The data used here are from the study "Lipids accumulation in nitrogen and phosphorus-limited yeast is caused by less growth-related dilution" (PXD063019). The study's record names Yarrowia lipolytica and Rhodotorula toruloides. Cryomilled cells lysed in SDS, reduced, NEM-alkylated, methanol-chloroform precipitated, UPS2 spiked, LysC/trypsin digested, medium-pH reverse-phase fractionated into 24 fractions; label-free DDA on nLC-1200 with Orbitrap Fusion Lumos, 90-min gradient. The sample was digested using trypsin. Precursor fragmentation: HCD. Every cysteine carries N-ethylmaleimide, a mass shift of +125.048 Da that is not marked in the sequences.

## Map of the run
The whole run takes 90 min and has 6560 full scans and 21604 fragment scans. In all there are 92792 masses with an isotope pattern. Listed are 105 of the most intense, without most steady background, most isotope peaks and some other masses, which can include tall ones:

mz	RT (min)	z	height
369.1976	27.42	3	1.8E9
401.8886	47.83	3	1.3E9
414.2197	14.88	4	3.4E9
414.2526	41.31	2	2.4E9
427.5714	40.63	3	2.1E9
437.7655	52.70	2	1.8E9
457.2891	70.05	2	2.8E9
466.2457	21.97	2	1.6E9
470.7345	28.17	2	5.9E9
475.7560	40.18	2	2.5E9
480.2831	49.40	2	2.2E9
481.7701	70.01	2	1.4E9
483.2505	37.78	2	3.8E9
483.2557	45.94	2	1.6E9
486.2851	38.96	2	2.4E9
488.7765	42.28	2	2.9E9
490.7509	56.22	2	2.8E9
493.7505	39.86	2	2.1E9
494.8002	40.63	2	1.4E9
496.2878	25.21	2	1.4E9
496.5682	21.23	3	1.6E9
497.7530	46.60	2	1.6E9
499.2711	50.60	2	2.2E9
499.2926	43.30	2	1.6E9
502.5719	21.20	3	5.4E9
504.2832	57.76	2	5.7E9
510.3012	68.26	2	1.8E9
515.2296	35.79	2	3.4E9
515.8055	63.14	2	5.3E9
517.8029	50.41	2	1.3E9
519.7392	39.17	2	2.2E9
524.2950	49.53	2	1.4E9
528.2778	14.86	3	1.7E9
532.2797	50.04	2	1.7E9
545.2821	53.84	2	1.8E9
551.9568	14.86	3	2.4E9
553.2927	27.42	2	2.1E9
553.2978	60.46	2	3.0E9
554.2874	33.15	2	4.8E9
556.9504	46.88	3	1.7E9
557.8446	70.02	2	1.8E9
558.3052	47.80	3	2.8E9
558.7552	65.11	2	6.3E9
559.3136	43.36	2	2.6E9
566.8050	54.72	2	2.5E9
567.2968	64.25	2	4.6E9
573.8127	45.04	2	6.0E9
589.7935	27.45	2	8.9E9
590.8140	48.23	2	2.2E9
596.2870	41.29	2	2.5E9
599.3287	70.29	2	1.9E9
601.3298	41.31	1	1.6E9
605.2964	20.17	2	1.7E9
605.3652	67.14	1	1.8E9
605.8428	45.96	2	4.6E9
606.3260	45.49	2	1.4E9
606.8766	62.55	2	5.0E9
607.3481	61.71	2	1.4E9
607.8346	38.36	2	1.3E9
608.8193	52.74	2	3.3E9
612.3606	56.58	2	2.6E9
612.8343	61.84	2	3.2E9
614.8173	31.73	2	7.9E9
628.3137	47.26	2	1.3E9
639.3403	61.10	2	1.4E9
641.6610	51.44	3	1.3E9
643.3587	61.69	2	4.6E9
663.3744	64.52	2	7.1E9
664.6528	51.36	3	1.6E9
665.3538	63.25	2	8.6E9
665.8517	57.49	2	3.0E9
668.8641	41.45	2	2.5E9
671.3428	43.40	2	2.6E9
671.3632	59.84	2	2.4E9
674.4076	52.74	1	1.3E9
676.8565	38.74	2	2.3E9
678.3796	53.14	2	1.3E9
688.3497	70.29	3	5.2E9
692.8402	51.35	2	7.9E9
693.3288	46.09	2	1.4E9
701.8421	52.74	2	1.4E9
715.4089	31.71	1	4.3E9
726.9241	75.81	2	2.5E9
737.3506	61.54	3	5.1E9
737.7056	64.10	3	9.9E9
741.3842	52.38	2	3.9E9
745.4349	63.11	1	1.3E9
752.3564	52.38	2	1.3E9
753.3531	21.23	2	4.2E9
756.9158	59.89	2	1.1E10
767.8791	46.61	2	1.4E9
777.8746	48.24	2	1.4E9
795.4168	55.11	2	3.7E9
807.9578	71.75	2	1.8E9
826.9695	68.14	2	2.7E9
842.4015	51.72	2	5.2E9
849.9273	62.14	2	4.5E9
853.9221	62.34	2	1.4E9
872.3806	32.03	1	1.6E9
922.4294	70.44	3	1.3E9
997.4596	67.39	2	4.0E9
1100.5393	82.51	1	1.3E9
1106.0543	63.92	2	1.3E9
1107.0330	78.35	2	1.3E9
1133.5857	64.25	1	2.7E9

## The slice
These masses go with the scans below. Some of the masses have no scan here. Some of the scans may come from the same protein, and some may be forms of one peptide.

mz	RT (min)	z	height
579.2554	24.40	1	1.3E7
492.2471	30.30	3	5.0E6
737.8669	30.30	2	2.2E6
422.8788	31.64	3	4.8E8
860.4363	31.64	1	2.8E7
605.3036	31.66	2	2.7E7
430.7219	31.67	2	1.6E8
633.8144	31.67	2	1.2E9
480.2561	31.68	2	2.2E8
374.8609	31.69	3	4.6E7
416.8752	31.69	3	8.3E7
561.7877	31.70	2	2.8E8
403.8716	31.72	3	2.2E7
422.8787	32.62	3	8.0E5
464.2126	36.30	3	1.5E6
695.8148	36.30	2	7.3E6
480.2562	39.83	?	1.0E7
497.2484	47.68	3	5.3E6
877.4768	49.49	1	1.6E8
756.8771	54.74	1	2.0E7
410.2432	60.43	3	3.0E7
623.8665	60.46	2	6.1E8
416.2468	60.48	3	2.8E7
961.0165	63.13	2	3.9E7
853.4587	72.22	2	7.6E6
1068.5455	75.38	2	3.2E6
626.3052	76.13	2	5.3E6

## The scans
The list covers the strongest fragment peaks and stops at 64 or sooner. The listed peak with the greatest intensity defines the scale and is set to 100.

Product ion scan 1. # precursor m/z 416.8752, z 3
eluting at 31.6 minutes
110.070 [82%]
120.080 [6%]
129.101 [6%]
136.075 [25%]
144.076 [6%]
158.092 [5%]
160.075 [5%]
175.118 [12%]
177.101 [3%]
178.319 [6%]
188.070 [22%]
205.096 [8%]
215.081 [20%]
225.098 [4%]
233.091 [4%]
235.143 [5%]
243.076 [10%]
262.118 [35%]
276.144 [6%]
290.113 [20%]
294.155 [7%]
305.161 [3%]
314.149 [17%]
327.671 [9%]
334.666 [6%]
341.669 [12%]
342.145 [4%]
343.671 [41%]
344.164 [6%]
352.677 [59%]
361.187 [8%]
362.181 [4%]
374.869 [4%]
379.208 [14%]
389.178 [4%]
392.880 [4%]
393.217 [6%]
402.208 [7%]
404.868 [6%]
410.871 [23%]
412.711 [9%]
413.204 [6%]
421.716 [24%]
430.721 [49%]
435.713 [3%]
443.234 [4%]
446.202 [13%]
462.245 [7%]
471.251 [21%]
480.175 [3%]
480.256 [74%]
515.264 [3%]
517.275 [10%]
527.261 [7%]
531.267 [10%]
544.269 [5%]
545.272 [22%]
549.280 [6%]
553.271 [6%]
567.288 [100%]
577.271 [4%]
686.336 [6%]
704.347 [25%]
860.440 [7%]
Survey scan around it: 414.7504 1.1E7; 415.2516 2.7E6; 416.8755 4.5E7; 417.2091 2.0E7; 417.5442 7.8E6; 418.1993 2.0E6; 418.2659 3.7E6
Peak annotations: 110.07 = immonium H, 120.08 = immonium F, 136.08 = immonium Y, 158.09 = y1-NH3, 175.12 = y1, 177.10 = int(GF-CO), 205.10 = int(GF), 215.08 = int(S[-18.0106]Y-H2O), 225.10 = int(HS), 233.09 = int(S[-18.0106]Y), 262.12 = a3, 290.11 = b3, 294.16 = int(GVH), 305.16 = y2-NH3, 341.67 = b7++, 343.67 = y6-H2O++, 344.16 = y6-NH3++, 352.68 = y6++, 361.19 = a4, 362.18 = y3-NH3, 379.21 = y3, 389.18 = b4, 402.21 = y7++, 410.87 = prec-H2O+++, 421.72 = y8-H2O++, 430.72 = y8++, 446.20 = b5, 462.25 = y4-H2O, 471.25 = y9-H2O++, 480.26 = y4, 517.28 = a6, 527.26 = b6-H2O, 545.27 = b6, 549.28 = y5-H2O, 553.27 = y10-NH3++, 567.29 = y5, 686.34 = y6-H2O, 704.35 = y6, 860.44 = y8
Peptide: GS[-18.0106]YVGVHSTGFR - 40% or anything else - 60%
Protein: ATP-dependent RNA helicase SUB2 (RHTO0S_05e02608g, A0A061B046), if the peptide is right

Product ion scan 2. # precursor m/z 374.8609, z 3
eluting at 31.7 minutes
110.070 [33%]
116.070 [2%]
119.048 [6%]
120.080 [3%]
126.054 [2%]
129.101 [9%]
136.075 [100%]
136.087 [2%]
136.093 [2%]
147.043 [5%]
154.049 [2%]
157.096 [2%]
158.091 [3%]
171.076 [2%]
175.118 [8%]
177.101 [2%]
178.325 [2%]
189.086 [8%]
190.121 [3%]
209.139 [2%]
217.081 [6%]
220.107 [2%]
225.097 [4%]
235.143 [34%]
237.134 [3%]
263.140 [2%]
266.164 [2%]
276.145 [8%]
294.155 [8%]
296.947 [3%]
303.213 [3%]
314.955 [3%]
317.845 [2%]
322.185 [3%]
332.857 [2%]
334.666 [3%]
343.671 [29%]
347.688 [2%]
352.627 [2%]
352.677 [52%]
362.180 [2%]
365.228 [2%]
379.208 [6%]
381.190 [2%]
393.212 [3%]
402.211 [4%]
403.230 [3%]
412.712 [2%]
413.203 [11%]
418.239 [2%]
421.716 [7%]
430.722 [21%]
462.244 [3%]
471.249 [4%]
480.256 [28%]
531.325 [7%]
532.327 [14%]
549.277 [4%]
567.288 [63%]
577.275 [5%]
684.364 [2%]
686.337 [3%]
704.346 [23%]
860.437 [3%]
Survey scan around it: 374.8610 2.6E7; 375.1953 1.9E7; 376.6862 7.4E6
Peak annotations: 110.07 = immonium H, 120.08 = immonium F, 129.10 = int(VG-CO), 136.08 = immonium Y, 157.10 = int(VG), 158.09 = y1-NH3, 171.08 = int(ST-H2O), 175.12 = y1, 189.09 = int(ST), 209.14 = int(VH-CO), 225.10 = int(HS), 235.14 = a2, 237.13 = int(VH), 263.14 = b2, 294.16 = int(GVH), 322.19 = y2, 343.67 = y6-H2O++, 352.68 = y6++, 362.18 = y3-NH3, 379.21 = y3, 381.19 = int(GVHS), 402.21 = y7++, 421.72 = y8-H2O++, 430.72 = y8++, 462.24 = y4-H2O, 471.25 = y9-H2O++, 480.26 = y4, 549.28 = y5-H2O, 567.29 = y5, 686.34 = y6-H2O, 704.35 = y6, 860.44 = y8
Peptide: YVGVHSTGFR - 99%
Protein: ATP-dependent RNA helicase SUB2 (RHTO0S_05e02608g, A0A061B046)

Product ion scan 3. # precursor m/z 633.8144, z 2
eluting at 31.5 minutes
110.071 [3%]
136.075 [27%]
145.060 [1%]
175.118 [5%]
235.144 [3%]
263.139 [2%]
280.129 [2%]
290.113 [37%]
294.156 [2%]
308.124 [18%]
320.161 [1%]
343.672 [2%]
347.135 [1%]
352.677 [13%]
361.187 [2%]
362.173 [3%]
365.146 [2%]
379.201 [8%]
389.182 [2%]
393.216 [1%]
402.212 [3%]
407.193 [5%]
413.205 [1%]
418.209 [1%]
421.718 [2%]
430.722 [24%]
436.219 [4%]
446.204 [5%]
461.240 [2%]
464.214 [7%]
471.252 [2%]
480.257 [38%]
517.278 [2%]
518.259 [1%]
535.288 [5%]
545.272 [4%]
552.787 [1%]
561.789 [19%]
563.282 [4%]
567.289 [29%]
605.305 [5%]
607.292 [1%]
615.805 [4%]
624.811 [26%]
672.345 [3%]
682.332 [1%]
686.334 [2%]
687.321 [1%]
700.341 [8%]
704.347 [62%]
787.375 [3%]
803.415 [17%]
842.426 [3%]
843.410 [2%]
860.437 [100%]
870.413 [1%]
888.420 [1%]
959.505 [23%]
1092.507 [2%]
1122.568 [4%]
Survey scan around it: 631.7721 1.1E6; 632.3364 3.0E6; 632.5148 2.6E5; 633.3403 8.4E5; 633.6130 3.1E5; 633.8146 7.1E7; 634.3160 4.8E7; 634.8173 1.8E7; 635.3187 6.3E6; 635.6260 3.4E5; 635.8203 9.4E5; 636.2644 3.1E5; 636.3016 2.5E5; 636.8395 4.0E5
Against scan 2, this peptide measures about 144.05 Da heavier. The two peak together, so the shorter may have broken off the longer in the ion source. Recurring here: scan 2's y1, y4, y5, y6, y6++, y7++, y8 and y8++. Moved by the same mass: that scan's b2 to 407.19 (b4 here).
Peak annotations: 110.07 = immonium H, 136.08 = immonium Y, 145.06 = b2, 175.12 = y1, 235.14 = int(YV-CO), 263.14 = int(YV), 280.13 = a3, 290.11 = b3-H2O, 294.16 = int(GVH), 308.12 = b3, 320.16 = int(YVG), 343.67 = y6-H2O++, 352.68 = y6++, 389.18 = b4-H2O, 402.21 = y7++, 407.19 = b4, 421.72 = y8-H2O++, 430.72 = y8++, 436.22 = a5, 446.20 = b5-H2O, 464.21 = b5, 471.25 = y9-H2O++, 480.26 = y4, 535.29 = a6, 545.27 = b6-H2O, 552.79 = y10-H2O++, 561.79 = y10++, 563.28 = b6, 567.29 = y5, 605.31 = y11++, 624.81 = prec-H2O++, 672.35 = a7, 682.33 = b7-H2O, 686.33 = y6-H2O, 687.32 = y6-NH3, 700.34 = b7, 704.35 = y6, 787.38 = b8, 803.42 = y7, 842.43 = y8-H2O, 843.41 = y8-NH3, 860.44 = y8, 870.41 = b9-H2O, 888.42 = b9, 959.51 = y9, 1092.51 = b11, 1122.57 = y10
Peptide: GSYVGVHSTGFR - 99%
Protein: ATP-dependent RNA helicase SUB2 (RHTO0S_05e02608g, A0A061B046)

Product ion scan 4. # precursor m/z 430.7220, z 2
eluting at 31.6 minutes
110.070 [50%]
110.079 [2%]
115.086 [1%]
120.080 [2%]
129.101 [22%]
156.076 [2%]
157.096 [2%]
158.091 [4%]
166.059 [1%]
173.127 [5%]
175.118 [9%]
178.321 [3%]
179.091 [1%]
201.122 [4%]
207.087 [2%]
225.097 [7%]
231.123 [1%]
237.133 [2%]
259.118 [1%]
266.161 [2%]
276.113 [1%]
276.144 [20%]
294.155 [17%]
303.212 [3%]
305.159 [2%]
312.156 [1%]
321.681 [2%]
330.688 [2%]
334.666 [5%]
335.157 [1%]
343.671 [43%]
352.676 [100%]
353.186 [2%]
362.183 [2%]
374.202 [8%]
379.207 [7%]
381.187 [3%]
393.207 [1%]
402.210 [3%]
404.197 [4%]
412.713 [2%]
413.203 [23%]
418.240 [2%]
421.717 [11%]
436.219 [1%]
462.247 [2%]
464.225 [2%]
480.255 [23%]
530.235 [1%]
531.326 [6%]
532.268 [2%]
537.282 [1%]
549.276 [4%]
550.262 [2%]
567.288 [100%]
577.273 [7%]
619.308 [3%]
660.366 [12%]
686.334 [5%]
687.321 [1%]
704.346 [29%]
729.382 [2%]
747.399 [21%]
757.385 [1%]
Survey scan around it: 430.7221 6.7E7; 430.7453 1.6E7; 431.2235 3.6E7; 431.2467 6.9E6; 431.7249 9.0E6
Compared with scan 2, the neutral mass is about 262.13 Da lighter. The two peak together, so the shorter may have broken off the longer in the ion source. Shared peaks include scan 2's y1, y3, y4, y5, y6, y6++ and y7++.
Peak annotations: 110.07 = immonium H, 120.08 = immonium F, 129.10 = a2, 157.10 = b2, 158.09 = y1-NH3, 175.12 = y1, 207.09 = int(HS-H2O), 225.10 = int(HS), 237.13 = int(VH), 266.16 = a3, 276.14 = b3-H2O, 294.16 = b3, 305.16 = y2-NH3, 352.68 = y6++, 362.18 = y3-NH3, 379.21 = y3, 381.19 = b4, 393.21 = y7-H2O++, 402.21 = y7++, 421.72 = prec-H2O++, 462.25 = y4-H2O, 464.23 = b5-H2O, 480.26 = y4, 549.28 = y5-H2O, 550.26 = y5-NH3, 567.29 = y5, 687.32 = y6-NH3, 704.35 = y6
Peptide: GVHSTGFR - 99%
Protein: ATP-dependent RNA helicase SUB2 (RHTO0S_05e02608g, A0A061B046)

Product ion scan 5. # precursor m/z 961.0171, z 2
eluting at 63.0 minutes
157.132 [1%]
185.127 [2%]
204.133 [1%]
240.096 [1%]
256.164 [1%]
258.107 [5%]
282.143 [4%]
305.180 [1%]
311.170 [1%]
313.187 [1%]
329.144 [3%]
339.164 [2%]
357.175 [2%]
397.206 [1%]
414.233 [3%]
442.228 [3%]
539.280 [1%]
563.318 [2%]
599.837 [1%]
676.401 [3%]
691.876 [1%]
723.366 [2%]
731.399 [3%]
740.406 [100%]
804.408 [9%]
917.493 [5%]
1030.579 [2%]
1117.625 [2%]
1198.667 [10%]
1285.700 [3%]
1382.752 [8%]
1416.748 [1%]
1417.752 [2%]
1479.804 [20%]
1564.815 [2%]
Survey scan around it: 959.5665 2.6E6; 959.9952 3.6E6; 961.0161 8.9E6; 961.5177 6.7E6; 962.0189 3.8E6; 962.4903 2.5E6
Peak annotations: 157.13 = a2, 185.13 = b2, 204.13 = y2, 240.10 = int(AGE-H2O), 256.16 = b3, 258.11 = int(AGE), 282.14 = int(PPS), 305.18 = y3, 313.19 = b4, 414.23 = a5, 442.23 = b5, 539.28 = b6, 563.32 = int(PPSPAI), 599.84 = y12++, 691.88 = y14++, 723.37 = b8, 731.40 = y15-H2O++, 740.41 = y15++, 804.41 = y8, 917.49 = y9, 1030.58 = y10, 1117.63 = b12, 1198.67 = y12, 1285.70 = y13, 1382.75 = y14, 1479.80 = y15
Peptide: ALAGEPPSPAILPTEATTGK - 99%
Protein: RHTO0S05e00122g1_1 (RHTO0S_05e00122g, A0A061AXW1)

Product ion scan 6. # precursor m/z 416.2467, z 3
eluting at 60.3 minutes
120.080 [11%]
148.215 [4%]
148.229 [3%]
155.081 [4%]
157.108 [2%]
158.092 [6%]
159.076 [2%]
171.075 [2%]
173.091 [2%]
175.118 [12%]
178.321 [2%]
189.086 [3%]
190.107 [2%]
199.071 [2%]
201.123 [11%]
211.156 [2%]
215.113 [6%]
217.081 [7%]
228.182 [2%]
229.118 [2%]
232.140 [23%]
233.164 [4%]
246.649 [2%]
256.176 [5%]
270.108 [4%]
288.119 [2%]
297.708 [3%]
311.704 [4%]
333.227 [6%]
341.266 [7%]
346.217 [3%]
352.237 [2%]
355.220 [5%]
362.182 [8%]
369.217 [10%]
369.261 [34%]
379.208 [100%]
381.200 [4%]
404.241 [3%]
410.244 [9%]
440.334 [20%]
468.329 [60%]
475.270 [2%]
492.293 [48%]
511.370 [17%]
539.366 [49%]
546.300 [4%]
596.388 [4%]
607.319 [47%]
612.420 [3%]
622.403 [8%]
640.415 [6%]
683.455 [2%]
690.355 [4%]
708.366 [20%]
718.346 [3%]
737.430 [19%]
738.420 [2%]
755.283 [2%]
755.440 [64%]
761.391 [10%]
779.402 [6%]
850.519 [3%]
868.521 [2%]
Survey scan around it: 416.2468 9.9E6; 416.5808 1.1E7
Peak annotations: 120.08 = b2-NH3++, 155.08 = int(AT-H2O), 157.11 = y1-H2O, 158.09 = y1-NH3, 173.09 = int(AT), 175.12 = y1, 189.09 = int(TD-CO), 190.11 = y3++, 199.07 = int(TD-H2O), 201.12 = int(DI-CO), 215.11 = y2-NH3, 217.08 = int(TD), 228.18 = a2, 229.12 = int(DI), 232.14 = y2, 246.65 = y4++, 256.18 = b2, 270.11 = int(ATD-H2O), 288.12 = int(ATD), 311.70 = b6-H2O++, 341.27 = a3, 352.24 = b3-NH3, 362.18 = y3-NH3, 369.22 = b7-H2O++, 369.26 = b3, 379.21 = y3, 381.20 = y7-H2O++, 410.24 = prec-H2O+++, 440.33 = a4, 468.33 = b4, 475.27 = y4-NH3, 492.29 = y4, 511.37 = a5, 539.37 = b5, 607.32 = y5, 612.42 = a6, 622.40 = b6-H2O, 640.42 = b6, 690.36 = y6-H2O, 708.37 = y6, 737.43 = b7-H2O, 738.42 = b7-NH3, 755.44 = b7, 761.39 = y7-H2O, 779.40 = y7, 850.52 = b8-H2O, 868.52 = b8
Peptide: RVLVATDIFGR - 99%
Protein: ATP-dependent RNA helicase SUB2 (RHTO0S_05e02608g, A0A061B046)

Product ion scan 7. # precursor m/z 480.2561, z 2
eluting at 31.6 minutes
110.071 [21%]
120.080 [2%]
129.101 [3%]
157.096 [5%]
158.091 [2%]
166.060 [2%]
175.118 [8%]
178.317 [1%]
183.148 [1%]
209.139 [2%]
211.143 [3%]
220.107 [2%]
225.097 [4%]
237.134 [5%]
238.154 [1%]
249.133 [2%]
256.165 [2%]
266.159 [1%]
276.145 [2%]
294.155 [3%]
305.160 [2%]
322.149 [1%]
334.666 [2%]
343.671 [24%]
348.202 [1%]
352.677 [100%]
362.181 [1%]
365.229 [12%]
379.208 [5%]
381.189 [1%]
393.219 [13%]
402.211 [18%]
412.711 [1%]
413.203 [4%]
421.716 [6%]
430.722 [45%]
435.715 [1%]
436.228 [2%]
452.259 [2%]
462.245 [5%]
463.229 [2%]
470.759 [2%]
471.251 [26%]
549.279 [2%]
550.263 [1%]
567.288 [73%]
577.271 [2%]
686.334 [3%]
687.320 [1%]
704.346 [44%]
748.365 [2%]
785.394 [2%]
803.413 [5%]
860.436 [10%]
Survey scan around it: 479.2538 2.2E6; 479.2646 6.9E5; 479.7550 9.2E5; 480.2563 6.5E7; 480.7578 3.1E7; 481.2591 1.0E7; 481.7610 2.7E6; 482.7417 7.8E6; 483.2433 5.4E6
Relative to scan 4, the neutral mass is about 99.07 Da heavier. The two peak together, so the shorter may have broken off the longer in the ion source. The peaks in common include scan 4's y1, y3, y5, y6, y6++ and y7++. Shifted by that mass: scan 4's b2 to 256.17 (b3 here), b3 to 393.22 (b4 here).
Peak annotations: 110.07 = immonium H, 120.08 = immonium F, 129.10 = a2, 157.10 = b2, 158.09 = y1-NH3, 175.12 = y1, 209.14 = int(VH-CO), 225.10 = int(HS), 237.13 = int(VH), 238.15 = b3-H2O, 256.17 = b3, 294.16 = int(GVH), 305.16 = y2-NH3, 343.67 = y6-H2O++, 352.68 = y6++, 362.18 = y3-NH3, 365.23 = a4, 379.21 = y3, 381.19 = int(GVHS), 393.22 = b4, 402.21 = y7++, 421.72 = y8-H2O++, 430.72 = y8++, 462.25 = b5-H2O, 463.23 = y4-NH3, 471.25 = prec-H2O++, 549.28 = y5-H2O, 550.26 = y5-NH3, 567.29 = y5, 686.33 = y6-H2O, 687.32 = y6-NH3, 704.35 = y6, 785.39 = b8, 803.41 = y7, 860.44 = y8
Peptide: VGVHSTGFR - 99%
Protein: ATP-dependent RNA helicase SUB2 (RHTO0S_05e02608g, A0A061B046)

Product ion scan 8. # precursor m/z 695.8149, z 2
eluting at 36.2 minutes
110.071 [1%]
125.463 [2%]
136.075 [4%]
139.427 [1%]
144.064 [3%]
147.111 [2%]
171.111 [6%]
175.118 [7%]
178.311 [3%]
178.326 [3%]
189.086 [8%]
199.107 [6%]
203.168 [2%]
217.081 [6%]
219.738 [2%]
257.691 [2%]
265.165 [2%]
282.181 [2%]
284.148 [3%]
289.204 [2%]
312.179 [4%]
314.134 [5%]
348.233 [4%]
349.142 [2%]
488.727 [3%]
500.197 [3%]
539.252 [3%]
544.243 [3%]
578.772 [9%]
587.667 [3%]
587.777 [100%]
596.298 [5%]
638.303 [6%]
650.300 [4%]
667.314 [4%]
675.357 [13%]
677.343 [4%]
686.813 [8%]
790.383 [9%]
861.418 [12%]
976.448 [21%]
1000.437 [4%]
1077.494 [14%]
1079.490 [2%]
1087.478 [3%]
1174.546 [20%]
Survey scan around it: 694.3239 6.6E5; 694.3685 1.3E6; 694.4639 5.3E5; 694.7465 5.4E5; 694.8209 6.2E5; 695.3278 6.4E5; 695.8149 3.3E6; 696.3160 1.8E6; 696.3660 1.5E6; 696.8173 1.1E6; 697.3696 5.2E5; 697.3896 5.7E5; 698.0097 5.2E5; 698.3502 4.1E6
Peak annotations: 110.07 = immonium H, 136.08 = immonium Y, 171.11 = int(TP-CO), 175.12 = y1, 189.09 = a2, 199.11 = int(TP), 217.08 = b2, 312.18 = y2, 314.13 = b3, 488.73 = y8++, 500.20 = int(PTDAD), 539.25 = y9++, 578.77 = y10-H2O++, 587.78 = y10++, 638.30 = y11++, 675.36 = y5, 686.81 = prec-H2O++, 790.38 = y6, 861.42 = y7, 976.45 = y8, 1077.49 = y9, 1174.55 = y10
Peptide: DTPTDADSYLHR - 99%
Protein: ATP-dependent RNA helicase SUB2 (RHTO0S_05e02608g, A0A061B046)

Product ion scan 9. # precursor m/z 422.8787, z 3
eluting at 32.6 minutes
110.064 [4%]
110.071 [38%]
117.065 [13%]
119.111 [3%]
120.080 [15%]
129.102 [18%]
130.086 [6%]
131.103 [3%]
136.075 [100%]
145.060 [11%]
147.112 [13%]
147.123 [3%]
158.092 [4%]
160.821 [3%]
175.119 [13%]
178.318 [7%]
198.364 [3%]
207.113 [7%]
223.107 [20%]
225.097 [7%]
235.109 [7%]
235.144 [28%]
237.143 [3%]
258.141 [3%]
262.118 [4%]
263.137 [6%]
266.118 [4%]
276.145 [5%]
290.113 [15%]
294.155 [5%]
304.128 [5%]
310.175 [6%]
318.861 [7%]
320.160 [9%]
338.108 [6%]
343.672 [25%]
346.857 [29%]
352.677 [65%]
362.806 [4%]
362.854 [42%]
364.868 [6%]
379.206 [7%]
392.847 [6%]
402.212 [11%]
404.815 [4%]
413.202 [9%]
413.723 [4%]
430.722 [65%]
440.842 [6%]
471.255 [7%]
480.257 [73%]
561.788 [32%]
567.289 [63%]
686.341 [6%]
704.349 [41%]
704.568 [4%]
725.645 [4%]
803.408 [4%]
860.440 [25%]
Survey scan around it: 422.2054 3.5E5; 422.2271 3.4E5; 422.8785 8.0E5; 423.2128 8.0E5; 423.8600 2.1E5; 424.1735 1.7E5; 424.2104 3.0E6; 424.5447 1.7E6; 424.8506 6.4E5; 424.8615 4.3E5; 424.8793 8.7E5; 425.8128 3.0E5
Same neutral mass as scan 3, in a different charge state. The peaks in common include scan 3's y5, y6, y6++, y7, y7++, y8, y8++ and y10++.
Peak annotations: 110.07 = immonium H, 117.07 = a2, 120.08 = immonium F, 136.08 = immonium Y, 145.06 = b2, 158.09 = y1-NH3, 175.12 = y1, 225.10 = int(HS), 235.14 = int(YV-CO), 263.14 = int(YV), 290.11 = b3-H2O, 294.16 = int(GVH), 320.16 = int(YVG), 343.67 = y6-H2O++, 352.68 = y6++, 379.21 = y3, 402.21 = y7++, 430.72 = y8++, 471.26 = y9-H2O++, 480.26 = y4, 561.79 = y10++, 567.29 = y5, 686.34 = y6-H2O, 704.35 = y6, 803.41 = y7, 860.44 = y8
Peptide: GSYVGVHSTGFR - 99%
Protein: ATP-dependent RNA helicase SUB2 (RHTO0S_05e02608g, A0A061B046)

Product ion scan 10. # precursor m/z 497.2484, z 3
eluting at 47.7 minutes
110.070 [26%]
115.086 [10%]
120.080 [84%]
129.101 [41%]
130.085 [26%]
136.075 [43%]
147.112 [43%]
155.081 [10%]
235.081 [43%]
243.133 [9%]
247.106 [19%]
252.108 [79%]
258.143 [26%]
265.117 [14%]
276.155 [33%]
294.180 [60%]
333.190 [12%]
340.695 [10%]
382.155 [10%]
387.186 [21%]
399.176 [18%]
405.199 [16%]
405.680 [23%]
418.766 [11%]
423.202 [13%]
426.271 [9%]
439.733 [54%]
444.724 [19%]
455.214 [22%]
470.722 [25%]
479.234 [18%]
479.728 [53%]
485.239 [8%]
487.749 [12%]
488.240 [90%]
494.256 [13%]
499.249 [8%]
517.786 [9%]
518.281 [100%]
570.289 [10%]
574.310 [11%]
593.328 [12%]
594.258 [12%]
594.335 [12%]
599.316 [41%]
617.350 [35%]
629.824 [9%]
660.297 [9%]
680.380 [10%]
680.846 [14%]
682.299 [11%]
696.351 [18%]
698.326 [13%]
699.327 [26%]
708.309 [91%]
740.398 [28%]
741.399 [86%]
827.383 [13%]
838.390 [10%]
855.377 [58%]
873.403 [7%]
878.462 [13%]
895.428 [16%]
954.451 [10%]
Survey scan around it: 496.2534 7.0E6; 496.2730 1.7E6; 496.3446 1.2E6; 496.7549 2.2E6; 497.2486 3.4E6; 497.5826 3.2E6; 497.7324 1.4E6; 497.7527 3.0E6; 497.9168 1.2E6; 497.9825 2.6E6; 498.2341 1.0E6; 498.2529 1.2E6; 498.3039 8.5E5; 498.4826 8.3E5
Peak annotations: 120.08 = immonium F, 129.10 = y1-H2O, 130.09 = y1-NH3, 136.08 = immonium Y, 147.11 = y1, 243.13 = int(LE), 258.14 = y2-H2O, 265.12 = a2, 276.16 = y2, 387.19 = y3-H2O, 405.20 = y3, 439.73 = y7++, 517.79 = y8++, 518.28 = y4, 594.26 = b4-H2O, 599.32 = y9++, 617.35 = y5, 680.85 = y10++, 708.31 = b5-H2O, 855.38 = b6-H2O, 878.46 = y7, 954.45 = b7-H2O
Peptide: EYYRNFVLEEK - 99%
Protein: Ste24 endopeptidase (FGENESH: predicted gene_9.482, A0A0K3CLG8)

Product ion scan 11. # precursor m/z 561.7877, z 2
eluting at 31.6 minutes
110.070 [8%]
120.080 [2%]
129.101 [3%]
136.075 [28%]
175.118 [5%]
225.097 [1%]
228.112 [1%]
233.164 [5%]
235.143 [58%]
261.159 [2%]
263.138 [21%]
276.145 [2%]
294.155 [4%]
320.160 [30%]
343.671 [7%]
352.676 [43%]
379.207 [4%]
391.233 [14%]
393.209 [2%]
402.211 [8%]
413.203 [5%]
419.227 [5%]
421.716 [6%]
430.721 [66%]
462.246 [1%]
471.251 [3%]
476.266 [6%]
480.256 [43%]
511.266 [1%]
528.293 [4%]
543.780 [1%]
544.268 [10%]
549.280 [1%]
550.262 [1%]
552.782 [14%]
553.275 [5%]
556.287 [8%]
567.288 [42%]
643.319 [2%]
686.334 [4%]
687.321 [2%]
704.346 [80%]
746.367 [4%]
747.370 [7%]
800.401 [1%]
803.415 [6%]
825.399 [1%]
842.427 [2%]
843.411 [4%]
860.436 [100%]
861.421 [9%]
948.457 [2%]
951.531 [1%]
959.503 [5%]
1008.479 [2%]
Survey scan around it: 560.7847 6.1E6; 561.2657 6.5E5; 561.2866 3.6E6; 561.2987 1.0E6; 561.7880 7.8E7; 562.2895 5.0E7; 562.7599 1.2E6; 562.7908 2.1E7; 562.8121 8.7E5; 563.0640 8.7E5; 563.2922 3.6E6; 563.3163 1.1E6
The same neutral mass as scan 2, in a different charge state and at about the same time. Recurring here: that scan's y3, y4, y5, y6, y6++, y7++, y8 and y8++.
Peak annotations: 110.07 = immonium H, 120.08 = immonium F, 136.08 = immonium Y, 175.12 = y1, 225.10 = int(HS), 235.14 = a2, 263.14 = b2, 294.16 = int(GVH), 320.16 = b3, 343.67 = y6-H2O++, 352.68 = y6++, 379.21 = y3, 391.23 = a4, 393.21 = y7-H2O++, 402.21 = y7++, 419.23 = b4, 421.72 = y8-H2O++, 430.72 = y8++, 462.25 = y4-H2O, 471.25 = y9-H2O++, 480.26 = y4, 528.29 = a5, 549.28 = y5-H2O, 550.26 = y5-NH3, 552.78 = prec-H2O++, 553.28 = prec-NH3++, 556.29 = b5, 567.29 = y5, 643.32 = b6, 686.33 = y6-H2O, 687.32 = y6-NH3, 704.35 = y6, 803.42 = y7, 842.43 = y8-H2O, 843.41 = y8-NH3, 860.44 = y8, 948.46 = b9, 959.50 = y9
Peptide: YVGVHSTGFR - 99%
Protein: ATP-dependent RNA helicase SUB2 (RHTO0S_05e02608g, A0A061B046)

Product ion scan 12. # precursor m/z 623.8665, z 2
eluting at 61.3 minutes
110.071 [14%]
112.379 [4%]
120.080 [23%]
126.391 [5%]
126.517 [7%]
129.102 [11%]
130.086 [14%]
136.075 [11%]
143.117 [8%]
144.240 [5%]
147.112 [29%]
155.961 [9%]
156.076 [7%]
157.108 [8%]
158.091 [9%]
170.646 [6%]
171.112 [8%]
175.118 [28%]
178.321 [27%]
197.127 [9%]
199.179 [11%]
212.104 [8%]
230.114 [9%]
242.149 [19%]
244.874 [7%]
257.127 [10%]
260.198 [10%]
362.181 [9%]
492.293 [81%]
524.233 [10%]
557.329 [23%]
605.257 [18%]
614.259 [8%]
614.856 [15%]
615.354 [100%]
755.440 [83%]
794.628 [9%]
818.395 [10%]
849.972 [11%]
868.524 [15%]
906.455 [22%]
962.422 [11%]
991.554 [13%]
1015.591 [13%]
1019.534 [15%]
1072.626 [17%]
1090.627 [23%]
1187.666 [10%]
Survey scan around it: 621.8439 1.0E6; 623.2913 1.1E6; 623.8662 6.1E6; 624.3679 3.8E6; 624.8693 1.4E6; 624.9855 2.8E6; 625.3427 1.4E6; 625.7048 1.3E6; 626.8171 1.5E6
The same neutral mass as scan 6, in a different charge state. The peaks in common include that scan's b7, b8, y1 and y4.
Peak annotations: 120.08 = immonium F, 143.12 = int(VA-CO), 157.11 = y1-H2O, 158.09 = y1-NH3, 171.11 = int(VA), 175.12 = y1, 362.18 = y3-NH3, 492.29 = y4, 614.86 = prec-H2O++, 615.35 = prec-NH3++, 755.44 = b7, 868.52 = b8, 991.55 = y9, 1015.59 = b9, 1072.63 = b10, 1090.63 = y10
Peptide: RVLVATDIFGR - 99%
Protein: ATP-dependent RNA helicase SUB2 (RHTO0S_05e02608g, A0A061B046)

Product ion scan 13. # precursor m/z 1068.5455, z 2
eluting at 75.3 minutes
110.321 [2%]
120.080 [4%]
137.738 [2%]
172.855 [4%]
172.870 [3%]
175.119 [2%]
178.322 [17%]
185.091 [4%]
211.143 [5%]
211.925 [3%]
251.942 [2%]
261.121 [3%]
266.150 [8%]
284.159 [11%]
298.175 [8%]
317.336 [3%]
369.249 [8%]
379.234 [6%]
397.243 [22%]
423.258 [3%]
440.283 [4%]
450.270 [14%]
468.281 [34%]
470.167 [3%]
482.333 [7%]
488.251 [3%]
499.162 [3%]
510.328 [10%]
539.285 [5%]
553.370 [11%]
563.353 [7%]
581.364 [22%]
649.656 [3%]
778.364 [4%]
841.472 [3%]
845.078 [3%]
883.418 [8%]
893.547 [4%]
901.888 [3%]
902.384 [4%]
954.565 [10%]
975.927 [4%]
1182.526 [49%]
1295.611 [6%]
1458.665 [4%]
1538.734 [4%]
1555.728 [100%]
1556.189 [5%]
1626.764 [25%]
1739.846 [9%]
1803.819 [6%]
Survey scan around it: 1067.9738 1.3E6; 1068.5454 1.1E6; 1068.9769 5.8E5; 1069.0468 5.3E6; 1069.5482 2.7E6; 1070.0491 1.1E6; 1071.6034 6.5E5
Peak annotations: 185.09 = int(PS), 211.14 = b2, 261.12 = int(PY), 266.15 = int(PSV-H2O), 284.16 = int(PSV), 298.18 = b3, 369.25 = a4, 379.23 = b4-H2O, 397.24 = b4, 468.28 = int(PSVLA), 482.33 = a5, 510.33 = b5, 539.29 = y4, 553.37 = a6, 563.35 = b6-H2O, 581.36 = b6, 778.36 = y13++, 841.47 = b8, 883.42 = y7, 954.57 = b9, 1182.53 = y10, 1295.61 = y11, 1458.67 = y12, 1555.73 = y13, 1626.76 = y14, 1739.85 = y15
Peptide: IPSVLAPYLPSDSQETYQK - 99%
Protein: Ste24 endopeptidase (FGENESH: predicted gene_9.482, A0A0K3CLG8)

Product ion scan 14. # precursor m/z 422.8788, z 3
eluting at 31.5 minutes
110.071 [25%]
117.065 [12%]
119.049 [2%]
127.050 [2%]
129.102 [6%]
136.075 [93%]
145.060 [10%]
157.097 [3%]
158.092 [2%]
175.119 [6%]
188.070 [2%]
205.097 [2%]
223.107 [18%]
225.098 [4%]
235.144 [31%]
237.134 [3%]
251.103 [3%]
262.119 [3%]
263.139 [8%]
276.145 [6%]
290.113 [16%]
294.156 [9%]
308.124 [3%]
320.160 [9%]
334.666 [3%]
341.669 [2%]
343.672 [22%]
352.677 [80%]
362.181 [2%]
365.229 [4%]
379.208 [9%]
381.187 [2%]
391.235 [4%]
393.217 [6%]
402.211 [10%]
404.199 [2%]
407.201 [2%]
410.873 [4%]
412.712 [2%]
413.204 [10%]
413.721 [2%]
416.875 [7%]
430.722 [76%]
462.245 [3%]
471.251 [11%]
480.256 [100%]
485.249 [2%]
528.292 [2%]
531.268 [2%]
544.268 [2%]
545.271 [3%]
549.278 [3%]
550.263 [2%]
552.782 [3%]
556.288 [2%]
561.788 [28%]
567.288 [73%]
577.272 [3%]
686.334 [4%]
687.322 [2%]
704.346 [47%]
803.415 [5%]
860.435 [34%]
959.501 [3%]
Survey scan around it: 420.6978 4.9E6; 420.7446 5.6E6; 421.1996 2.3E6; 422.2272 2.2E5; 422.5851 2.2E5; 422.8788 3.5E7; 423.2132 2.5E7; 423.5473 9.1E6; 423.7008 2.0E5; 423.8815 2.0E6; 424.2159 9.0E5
Same precursor as scan 9. Recurring here: that scan's y5, y6, y6++, y7, y7++, y8, y8++ and y10++.
Peak annotations: 110.07 = immonium H, 117.07 = a2, 127.05 = b2-H2O, 129.10 = int(VG-CO), 136.08 = immonium Y, 145.06 = b2, 157.10 = int(VG), 158.09 = y1-NH3, 175.12 = y1, 205.10 = int(GF), 223.11 = int(SY-CO), 225.10 = int(HS), 235.14 = int(YV-CO), 237.13 = int(VH), 251.10 = int(SY), 263.14 = int(YV), 290.11 = b3-H2O, 294.16 = int(GVH), 308.12 = b3, 320.16 = int(YVG), 341.67 = b7-H2O++, 343.67 = y6-H2O++, 352.68 = y6++, 362.18 = y3-NH3, 379.21 = y3, 381.19 = int(GVHS), 402.21 = y7++, 416.88 = prec-H2O+++, 430.72 = y8++, 462.25 = y4-H2O, 471.25 = y9-H2O++, 480.26 = y4, 545.27 = b6-H2O, 549.28 = y5-H2O, 550.26 = y5-NH3, 552.78 = y10-H2O++, 561.79 = y10++, 567.29 = y5, 686.33 = y6-H2O, 687.32 = y6-NH3, 704.35 = y6, 803.42 = y7, 860.44 = y8, 959.50 = y9
Peptide: GSYVGVHSTGFR - 99%
Protein: ATP-dependent RNA helicase SUB2 (RHTO0S_05e02608g, A0A061B046)

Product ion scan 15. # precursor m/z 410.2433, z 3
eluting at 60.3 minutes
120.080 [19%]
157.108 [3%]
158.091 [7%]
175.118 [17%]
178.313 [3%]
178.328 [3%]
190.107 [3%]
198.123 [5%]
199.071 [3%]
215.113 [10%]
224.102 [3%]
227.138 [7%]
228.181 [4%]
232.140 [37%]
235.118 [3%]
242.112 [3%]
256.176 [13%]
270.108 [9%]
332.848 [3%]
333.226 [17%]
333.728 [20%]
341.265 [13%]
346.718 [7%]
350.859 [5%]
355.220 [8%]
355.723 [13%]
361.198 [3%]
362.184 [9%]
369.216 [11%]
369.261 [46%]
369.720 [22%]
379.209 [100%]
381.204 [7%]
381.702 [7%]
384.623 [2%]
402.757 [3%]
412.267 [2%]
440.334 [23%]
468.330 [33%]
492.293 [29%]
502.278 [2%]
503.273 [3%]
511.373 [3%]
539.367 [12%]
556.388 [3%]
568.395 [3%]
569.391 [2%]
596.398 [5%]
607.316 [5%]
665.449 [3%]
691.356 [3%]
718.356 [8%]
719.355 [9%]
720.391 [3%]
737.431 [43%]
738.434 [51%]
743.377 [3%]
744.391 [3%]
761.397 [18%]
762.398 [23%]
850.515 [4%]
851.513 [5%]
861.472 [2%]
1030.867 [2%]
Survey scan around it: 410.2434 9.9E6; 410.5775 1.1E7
Against scan 6, the neutral mass is about 18.01 Da lighter. Recurring here: scan 6's b4, b5, y1, y2, y3, y3++, y4 and y5. Shifted by that mass: that scan's b7 to 737.43, b8 to 850.52, y7 to 761.40.
Peak annotations: 120.08 = b2-NH3++, 157.11 = y1-H2O, 158.09 = y1-NH3, 175.12 = y1, 190.11 = y3++, 199.07 = int(T[-18.0106]D), 215.11 = y2-NH3, 228.18 = a2, 232.14 = y2, 256.18 = b2, 270.11 = int(AT[-18.0106]D), 341.27 = a3, 361.20 = y3-H2O, 362.18 = y3-NH3, 369.22 = b7++, 369.26 = b3, 379.21 = y3, 381.20 = y7++, 440.33 = a4, 468.33 = b4, 492.29 = y4, 511.37 = a5, 539.37 = b5, 607.32 = y5, 720.39 = b7-NH3, 737.43 = b7, 743.38 = y7-H2O, 761.40 = y7, 850.52 = b8
Peptide: RVLVAT[-18.0106]DIFGR - 85% or anything else - 15%
Protein: ATP-dependent RNA helicase SUB2 (RHTO0S_05e02608g, A0A061B046)

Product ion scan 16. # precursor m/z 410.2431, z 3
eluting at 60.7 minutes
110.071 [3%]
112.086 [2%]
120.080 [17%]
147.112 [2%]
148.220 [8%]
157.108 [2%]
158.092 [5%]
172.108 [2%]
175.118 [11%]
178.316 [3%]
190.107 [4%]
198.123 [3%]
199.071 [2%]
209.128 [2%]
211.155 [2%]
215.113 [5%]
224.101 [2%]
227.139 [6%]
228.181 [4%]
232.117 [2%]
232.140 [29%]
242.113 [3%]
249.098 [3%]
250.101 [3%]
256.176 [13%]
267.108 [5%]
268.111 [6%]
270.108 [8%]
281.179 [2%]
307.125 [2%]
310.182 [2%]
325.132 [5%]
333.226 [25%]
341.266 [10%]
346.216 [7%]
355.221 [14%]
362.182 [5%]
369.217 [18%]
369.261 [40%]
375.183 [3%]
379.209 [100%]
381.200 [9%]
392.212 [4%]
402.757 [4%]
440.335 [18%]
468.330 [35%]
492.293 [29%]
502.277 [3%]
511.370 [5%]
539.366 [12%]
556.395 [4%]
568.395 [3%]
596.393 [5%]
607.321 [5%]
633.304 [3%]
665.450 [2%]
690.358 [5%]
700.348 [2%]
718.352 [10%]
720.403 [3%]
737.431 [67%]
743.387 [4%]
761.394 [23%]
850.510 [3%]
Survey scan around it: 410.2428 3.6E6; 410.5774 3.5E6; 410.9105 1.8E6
The same precursor as scan 15 and at about the same time. Recurring here: scan 15's y1, y2, y3, y3++, y4, y5, y7 and y7++.
Peak annotations: 112.09 = immonium R-NH3, 120.08 = b2-NH3++, 157.11 = y1-H2O, 158.09 = y1-NH3, 175.12 = y1, 190.11 = y3++, 199.07 = int(T[-18.0106]D), 215.11 = y2-NH3, 228.18 = a2, 232.14 = y2, 256.18 = b2, 270.11 = int(AT[-18.0106]D), 341.27 = a3, 362.18 = y3-NH3, 369.22 = b7++, 369.26 = b3, 379.21 = y3, 381.20 = y7++, 440.34 = a4, 468.33 = b4, 492.29 = y4, 511.37 = a5, 539.37 = b5, 607.32 = y5, 690.36 = y6, 720.40 = b7-NH3, 737.43 = b7, 743.39 = y7-H2O, 761.39 = y7, 850.51 = b8
Peptide: RVLVAT[-18.0106]DIFGR - 90%
Protein: ATP-dependent RNA helicase SUB2 (RHTO0S_05e02608g, A0A061B046)

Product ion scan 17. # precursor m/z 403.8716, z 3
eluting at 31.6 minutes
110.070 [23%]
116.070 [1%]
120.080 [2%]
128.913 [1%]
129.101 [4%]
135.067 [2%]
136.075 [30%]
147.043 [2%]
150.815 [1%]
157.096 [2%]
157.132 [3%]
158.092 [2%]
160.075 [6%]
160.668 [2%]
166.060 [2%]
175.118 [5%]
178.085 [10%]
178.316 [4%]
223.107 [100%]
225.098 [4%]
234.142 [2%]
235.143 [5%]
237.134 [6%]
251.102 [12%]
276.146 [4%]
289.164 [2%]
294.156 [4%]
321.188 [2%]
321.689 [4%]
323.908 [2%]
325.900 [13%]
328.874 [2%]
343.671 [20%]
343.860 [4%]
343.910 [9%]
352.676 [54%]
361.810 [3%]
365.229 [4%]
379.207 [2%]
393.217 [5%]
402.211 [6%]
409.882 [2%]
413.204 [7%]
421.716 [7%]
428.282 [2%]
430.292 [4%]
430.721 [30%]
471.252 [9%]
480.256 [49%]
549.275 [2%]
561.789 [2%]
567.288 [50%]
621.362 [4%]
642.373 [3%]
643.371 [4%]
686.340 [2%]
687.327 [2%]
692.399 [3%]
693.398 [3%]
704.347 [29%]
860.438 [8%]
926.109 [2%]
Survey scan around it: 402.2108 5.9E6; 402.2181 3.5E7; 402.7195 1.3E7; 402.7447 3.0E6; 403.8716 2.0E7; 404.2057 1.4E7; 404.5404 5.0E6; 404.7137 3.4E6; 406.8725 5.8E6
Against scan 3, the neutral mass is about 57.02 Da lighter. Recurring here: that scan's y4, y5, y6, y6++, y7++, y8, y8++ and y10++. Shifted by that mass: scan 3's b3 to 251.10 (b2 here).
Peak annotations: 110.07 = immonium H, 120.08 = immonium F, 129.10 = int(VG-CO), 136.08 = immonium Y, 157.10 = int(VG), 158.09 = y1-NH3, 175.12 = y1, 223.11 = a2, 225.10 = int(HS), 237.13 = int(VH), 251.10 = b2, 294.16 = int(GVH), 343.67 = y6-H2O++, 352.68 = y6++, 379.21 = y3, 402.21 = y7++, 421.72 = y8-H2O++, 430.72 = y8++, 471.25 = y9-H2O++, 480.26 = y4, 549.28 = y5-H2O, 561.79 = y10++, 567.29 = y5, 686.34 = y6-H2O, 687.33 = y6-NH3, 704.35 = y6, 860.44 = y8
Peptide: SYVGVHSTGFR - 99%
Protein: ATP-dependent RNA helicase SUB2 (RHTO0S_05e02608g, A0A061B046)

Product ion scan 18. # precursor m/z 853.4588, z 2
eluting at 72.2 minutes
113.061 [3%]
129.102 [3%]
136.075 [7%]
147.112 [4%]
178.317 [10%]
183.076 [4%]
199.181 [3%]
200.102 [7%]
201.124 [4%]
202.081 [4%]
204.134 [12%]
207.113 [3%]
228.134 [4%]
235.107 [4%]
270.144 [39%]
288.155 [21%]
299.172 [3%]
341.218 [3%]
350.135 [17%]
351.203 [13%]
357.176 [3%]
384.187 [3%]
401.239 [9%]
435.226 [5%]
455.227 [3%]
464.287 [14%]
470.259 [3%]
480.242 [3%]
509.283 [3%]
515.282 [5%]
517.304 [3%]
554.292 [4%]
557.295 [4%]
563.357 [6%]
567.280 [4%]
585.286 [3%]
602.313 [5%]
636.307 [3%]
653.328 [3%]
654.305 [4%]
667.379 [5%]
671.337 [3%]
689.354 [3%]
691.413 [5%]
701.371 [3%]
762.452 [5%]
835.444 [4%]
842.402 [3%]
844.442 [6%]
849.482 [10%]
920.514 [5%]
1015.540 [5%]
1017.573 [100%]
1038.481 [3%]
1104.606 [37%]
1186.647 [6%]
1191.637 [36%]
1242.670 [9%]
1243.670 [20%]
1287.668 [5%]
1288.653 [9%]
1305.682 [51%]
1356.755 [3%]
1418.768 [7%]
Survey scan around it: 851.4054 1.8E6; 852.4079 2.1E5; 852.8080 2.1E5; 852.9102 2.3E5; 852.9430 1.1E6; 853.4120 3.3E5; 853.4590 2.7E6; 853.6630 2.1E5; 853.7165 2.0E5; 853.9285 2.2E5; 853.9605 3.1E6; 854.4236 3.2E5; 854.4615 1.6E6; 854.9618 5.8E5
Peak annotations: 129.10 = y1-H2O, 147.11 = y1, 200.10 = int(AQ), 201.12 = int(SL), 202.08 = int(NS), 204.13 = y2, 228.13 = int(LN), 270.14 = b3-H2O, 288.16 = b3, 299.17 = int(AQV), 341.22 = int(LLN), 351.20 = y3, 401.24 = b4, 455.23 = int(PASAQ), 464.29 = y4, 515.28 = b5, 554.29 = int(PASAQV), 563.36 = y5, 585.29 = b6-NH3, 602.31 = b6, 671.34 = b7-H2O, 689.35 = b7, 691.41 = y6, 701.37 = y14-NH3++, 762.45 = y7, 849.48 = y8, 920.51 = y9, 1017.57 = y10, 1104.61 = y11, 1191.64 = y12, 1287.67 = y13-H2O, 1288.65 = y13-NH3, 1305.68 = y13, 1418.77 = y14
Peptide: SSLLNSSPASAQVLFGK - 99%
Protein: BY PROTMAP: gi|472585334|gb|EMS22888.1| transmembrane GTPase fzo1 [Rhodosporidium toruloides NP11] gi|647399556|emb|CDR44414.1| RHTO0S09e03928g1_1 [Rhodosporidium toruloides] (FGENESH: predicted gene_11.183, A0A0K3CRP3)

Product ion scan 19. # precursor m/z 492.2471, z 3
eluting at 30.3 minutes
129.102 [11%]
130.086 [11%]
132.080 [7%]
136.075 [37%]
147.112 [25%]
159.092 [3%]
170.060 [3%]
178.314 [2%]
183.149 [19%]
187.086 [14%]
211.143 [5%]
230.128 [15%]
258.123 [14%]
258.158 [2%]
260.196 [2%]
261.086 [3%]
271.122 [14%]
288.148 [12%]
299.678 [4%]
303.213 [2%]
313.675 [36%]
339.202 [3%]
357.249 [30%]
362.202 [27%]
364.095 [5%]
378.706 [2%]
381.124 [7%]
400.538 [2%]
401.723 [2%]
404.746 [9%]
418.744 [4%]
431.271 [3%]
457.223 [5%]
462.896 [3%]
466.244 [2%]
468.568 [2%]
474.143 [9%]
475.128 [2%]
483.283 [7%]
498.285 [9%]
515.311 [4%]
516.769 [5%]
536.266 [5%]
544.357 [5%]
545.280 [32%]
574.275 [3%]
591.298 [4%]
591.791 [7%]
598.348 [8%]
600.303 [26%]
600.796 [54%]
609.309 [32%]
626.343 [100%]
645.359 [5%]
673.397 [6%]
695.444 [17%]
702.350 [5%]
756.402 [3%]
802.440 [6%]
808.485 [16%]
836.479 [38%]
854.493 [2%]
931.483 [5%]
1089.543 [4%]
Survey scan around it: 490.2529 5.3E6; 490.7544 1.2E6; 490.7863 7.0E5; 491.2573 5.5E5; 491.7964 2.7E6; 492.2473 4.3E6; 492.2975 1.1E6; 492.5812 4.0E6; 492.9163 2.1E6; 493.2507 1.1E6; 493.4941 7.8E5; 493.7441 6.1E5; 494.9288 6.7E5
Peak annotations: 129.10 = y1-H2O, 130.09 = y1-NH3, 147.11 = y1, 159.09 = immonium W, 230.13 = a2, 258.12 = b2, 303.21 = y2, 401.72 = y6++, 431.27 = y3, 466.24 = y7++, 468.57 = y11+++, 516.77 = y8++, 544.36 = y4, 545.28 = y9++, 600.30 = y10-H2O++, 600.80 = y10-NH3++, 609.31 = y10++, 673.40 = y5, 702.35 = y11++, 802.44 = y6, 931.48 = y7, 1089.54 = y9
Peptide: AWQGTEEELQRK - 99%
Protein: BY PROTMAP: gi|472585334|gb|EMS22888.1| transmembrane GTPase fzo1 [Rhodosporidium toruloides NP11] gi|647399556|emb|CDR44414.1| RHTO0S09e03928g1_1 [Rhodosporidium toruloides] (FGENESH: predicted gene_11.183, A0A0K3CRP3)
Further peaks fit a co-eluting peptide: MRPLQPIK, 2+, precursor 491.80. Ions: 260.20 = y2, 288.15 = b2, 357.25 = y3, 498.29 = b4, 626.34 = b5, 695.44 = y6, 836.48 = b7

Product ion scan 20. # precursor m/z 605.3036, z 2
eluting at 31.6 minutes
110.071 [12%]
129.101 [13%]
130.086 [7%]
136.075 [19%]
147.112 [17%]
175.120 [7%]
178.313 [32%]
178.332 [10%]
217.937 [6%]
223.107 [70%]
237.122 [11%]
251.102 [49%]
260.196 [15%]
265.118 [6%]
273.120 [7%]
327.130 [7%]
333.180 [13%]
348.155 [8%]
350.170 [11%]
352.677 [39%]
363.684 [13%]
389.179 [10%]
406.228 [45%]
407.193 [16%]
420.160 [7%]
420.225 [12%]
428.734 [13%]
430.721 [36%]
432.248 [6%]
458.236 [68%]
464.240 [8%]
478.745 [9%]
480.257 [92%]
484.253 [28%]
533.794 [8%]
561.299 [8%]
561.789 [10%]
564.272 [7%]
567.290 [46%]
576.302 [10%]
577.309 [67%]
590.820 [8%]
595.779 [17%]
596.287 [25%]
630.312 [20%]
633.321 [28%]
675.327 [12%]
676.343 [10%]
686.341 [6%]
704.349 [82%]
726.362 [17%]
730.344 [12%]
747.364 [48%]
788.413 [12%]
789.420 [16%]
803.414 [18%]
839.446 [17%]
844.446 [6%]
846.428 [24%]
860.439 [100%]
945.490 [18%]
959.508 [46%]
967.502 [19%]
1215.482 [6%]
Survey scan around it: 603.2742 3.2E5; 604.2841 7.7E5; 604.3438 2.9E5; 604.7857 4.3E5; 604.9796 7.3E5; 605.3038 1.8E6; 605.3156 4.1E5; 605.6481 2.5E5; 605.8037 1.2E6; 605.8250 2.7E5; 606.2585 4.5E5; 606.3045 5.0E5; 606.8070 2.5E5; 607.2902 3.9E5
The same neutral mass as scan 17, at another charge and at about the same time. Recurring here: that scan's y1, y4, y5, y6, y6++, y8, y8++ and y10++.
Peak annotations: 110.07 = immonium H, 136.08 = immonium Y, 175.12 = y1, 223.11 = a2, 251.10 = b2, 350.17 = b3, 352.68 = y6++, 389.18 = b4-H2O, 407.19 = b4, 430.72 = y8++, 480.26 = y4, 561.79 = y10++, 567.29 = y5, 686.34 = y6-H2O, 704.35 = y6, 803.41 = y7, 860.44 = y8, 959.51 = y9
Peptide: SYVGVHSTGFR - 99%
Protein: ATP-dependent RNA helicase SUB2 (RHTO0S_05e02608g, A0A061B046)

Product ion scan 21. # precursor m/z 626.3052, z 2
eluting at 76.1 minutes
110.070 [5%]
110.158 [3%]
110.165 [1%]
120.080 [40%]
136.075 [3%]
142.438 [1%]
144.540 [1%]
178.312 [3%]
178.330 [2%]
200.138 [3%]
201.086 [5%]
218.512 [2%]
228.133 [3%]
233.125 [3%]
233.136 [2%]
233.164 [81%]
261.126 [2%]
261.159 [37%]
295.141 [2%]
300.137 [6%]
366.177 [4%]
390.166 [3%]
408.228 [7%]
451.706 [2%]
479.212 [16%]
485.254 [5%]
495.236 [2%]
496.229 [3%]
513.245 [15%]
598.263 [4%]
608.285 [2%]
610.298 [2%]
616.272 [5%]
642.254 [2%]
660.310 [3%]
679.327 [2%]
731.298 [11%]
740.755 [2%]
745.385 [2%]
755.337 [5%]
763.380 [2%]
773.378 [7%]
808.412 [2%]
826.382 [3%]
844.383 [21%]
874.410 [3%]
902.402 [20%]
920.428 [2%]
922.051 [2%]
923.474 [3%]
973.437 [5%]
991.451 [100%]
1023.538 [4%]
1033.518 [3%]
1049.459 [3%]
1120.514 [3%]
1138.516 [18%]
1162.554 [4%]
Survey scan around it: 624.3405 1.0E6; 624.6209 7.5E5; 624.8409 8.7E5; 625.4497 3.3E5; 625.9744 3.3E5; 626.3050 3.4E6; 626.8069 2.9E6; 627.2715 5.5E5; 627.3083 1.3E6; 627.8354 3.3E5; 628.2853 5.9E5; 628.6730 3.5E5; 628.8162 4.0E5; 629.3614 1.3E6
Peak annotations: 110.07 = immonium H, 120.08 = immonium F, 136.08 = immonium Y, 201.09 = y2-H2O, 233.16 = a2, 261.16 = b2, 295.14 = int(FF), 366.18 = int(LDH), 390.17 = int(PYE), 408.23 = b3, 479.21 = y4, 496.23 = y8++, 513.25 = int(FLDH), 598.26 = y5-H2O, 616.27 = y5, 731.30 = y6, 844.38 = y7, 973.44 = y8-H2O, 991.45 = y8, 1033.52 = b8, 1120.51 = y9-H2O, 1138.52 = y9, 1162.55 = b9
Peptide: LFFLDHPYEA - 99%
Protein: Small ribosomal subunit protein mS23 (FGENESH: predicted gene_2.537, A0A0K3CA25)

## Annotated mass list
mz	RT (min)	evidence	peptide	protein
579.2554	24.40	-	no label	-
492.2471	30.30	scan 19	AWQGTEEELQRK	BY PROTMAP: gi|472585334|gb|EMS22888.1| transmembrane GTPase fzo1 [Rhodosporidium toruloides NP11] gi|647399556|emb|CDR44414.1| RHTO0S09e03928g1_1 [Rhodosporidium toruloides] (A0A0K3CRP3)
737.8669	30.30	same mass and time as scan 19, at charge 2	AWQGTEEELQRK	BY PROTMAP: gi|472585334|gb|EMS22888.1| transmembrane GTPase fzo1 [Rhodosporidium toruloides NP11] gi|647399556|emb|CDR44414.1| RHTO0S09e03928g1_1 [Rhodosporidium toruloides] (A0A0K3CRP3)
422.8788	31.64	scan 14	GSYVGVHSTGFR	ATP-dependent RNA helicase SUB2 (A0A061B046)
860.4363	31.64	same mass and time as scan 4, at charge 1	GVHSTGFR	ATP-dependent RNA helicase SUB2 (A0A061B046)
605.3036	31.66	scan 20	SYVGVHSTGFR	ATP-dependent RNA helicase SUB2 (A0A061B046)
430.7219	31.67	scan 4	GVHSTGFR	ATP-dependent RNA helicase SUB2 (A0A061B046)
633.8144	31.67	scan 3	GSYVGVHSTGFR	ATP-dependent RNA helicase SUB2 (A0A061B046)
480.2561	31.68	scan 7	VGVHSTGFR	ATP-dependent RNA helicase SUB2 (A0A061B046)
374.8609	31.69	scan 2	YVGVHSTGFR	ATP-dependent RNA helicase SUB2 (A0A061B046)
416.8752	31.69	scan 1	GS[-18.0106]YVGVHSTGFR (only a guess)	ATP-dependent RNA helicase SUB2 (A0A061B046), if the peptide is right
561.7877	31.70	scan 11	YVGVHSTGFR	ATP-dependent RNA helicase SUB2 (A0A061B046)
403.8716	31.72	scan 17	SYVGVHSTGFR	ATP-dependent RNA helicase SUB2 (A0A061B046)
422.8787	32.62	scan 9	GSYVGVHSTGFR	ATP-dependent RNA helicase SUB2 (A0A061B046)
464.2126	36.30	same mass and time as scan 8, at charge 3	DTPTDADSYLHR	ATP-dependent RNA helicase SUB2 (A0A061B046)
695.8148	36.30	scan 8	DTPTDADSYLHR	ATP-dependent RNA helicase SUB2 (A0A061B046)
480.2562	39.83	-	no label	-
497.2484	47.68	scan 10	EYYRNFVLEEK	Ste24 endopeptidase (A0A0K3CLG8)
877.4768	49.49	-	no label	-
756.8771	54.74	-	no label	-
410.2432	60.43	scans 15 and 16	RVLVAT[-18.0106]DIFGR	ATP-dependent RNA helicase SUB2 (A0A061B046)
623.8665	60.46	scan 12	RVLVATDIFGR	ATP-dependent RNA helicase SUB2 (A0A061B046)
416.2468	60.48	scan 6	RVLVATDIFGR	ATP-dependent RNA helicase SUB2 (A0A061B046)
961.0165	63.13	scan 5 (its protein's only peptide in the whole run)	ALAGEPPSPAILPTEATTGK	RHTO0S05e00122g1_1 (A0A061AXW1) (rests on one peptide)
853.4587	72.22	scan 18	SSLLNSSPASAQVLFGK	BY PROTMAP: gi|472585334|gb|EMS22888.1| transmembrane GTPase fzo1 [Rhodosporidium toruloides NP11] gi|647399556|emb|CDR44414.1| RHTO0S09e03928g1_1 [Rhodosporidium toruloides] (A0A0K3CRP3)
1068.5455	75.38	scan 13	IPSVLAPYLPSDSQETYQK	Ste24 endopeptidase (A0A0K3CLG8)
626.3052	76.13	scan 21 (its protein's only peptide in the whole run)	LFFLDHPYEA	Small ribosomal subunit protein mS23 (A0A0K3CA25) (rests on one peptide)

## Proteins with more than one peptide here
- Scans 2, 3, 4, 6, 7, 8, 9, 11, 12, 14, 15, 16, 17 and 20: 7 peptides of ATP-dependent RNA helicase SUB2 (RHTO0S_05e02608g, A0A061B046). These scans cover residues 50-61, 354-364 and 378-389 of its 441 residues. Scan 1 may belong here too.
- Scans 10 and 13: 2 peptides of Ste24 endopeptidase (FGENESH: predicted gene_9.482, A0A0K3CLG8). These scans cover residues 53-71 and 161-171 of its 510 residues.
- Scans 18 and 19: 2 peptides of BY PROTMAP: gi|472585334|gb|EMS22888.1| transmembrane GTPase fzo1 [Rhodosporidium toruloides NP11] gi|647399556|emb|CDR44414.1| RHTO0S09e03928g1_1 [Rhodosporidium toruloides] (FGENESH: predicted gene_11.183, A0A0K3CRP3). These scans cover residues 35-63 of its 951 residues.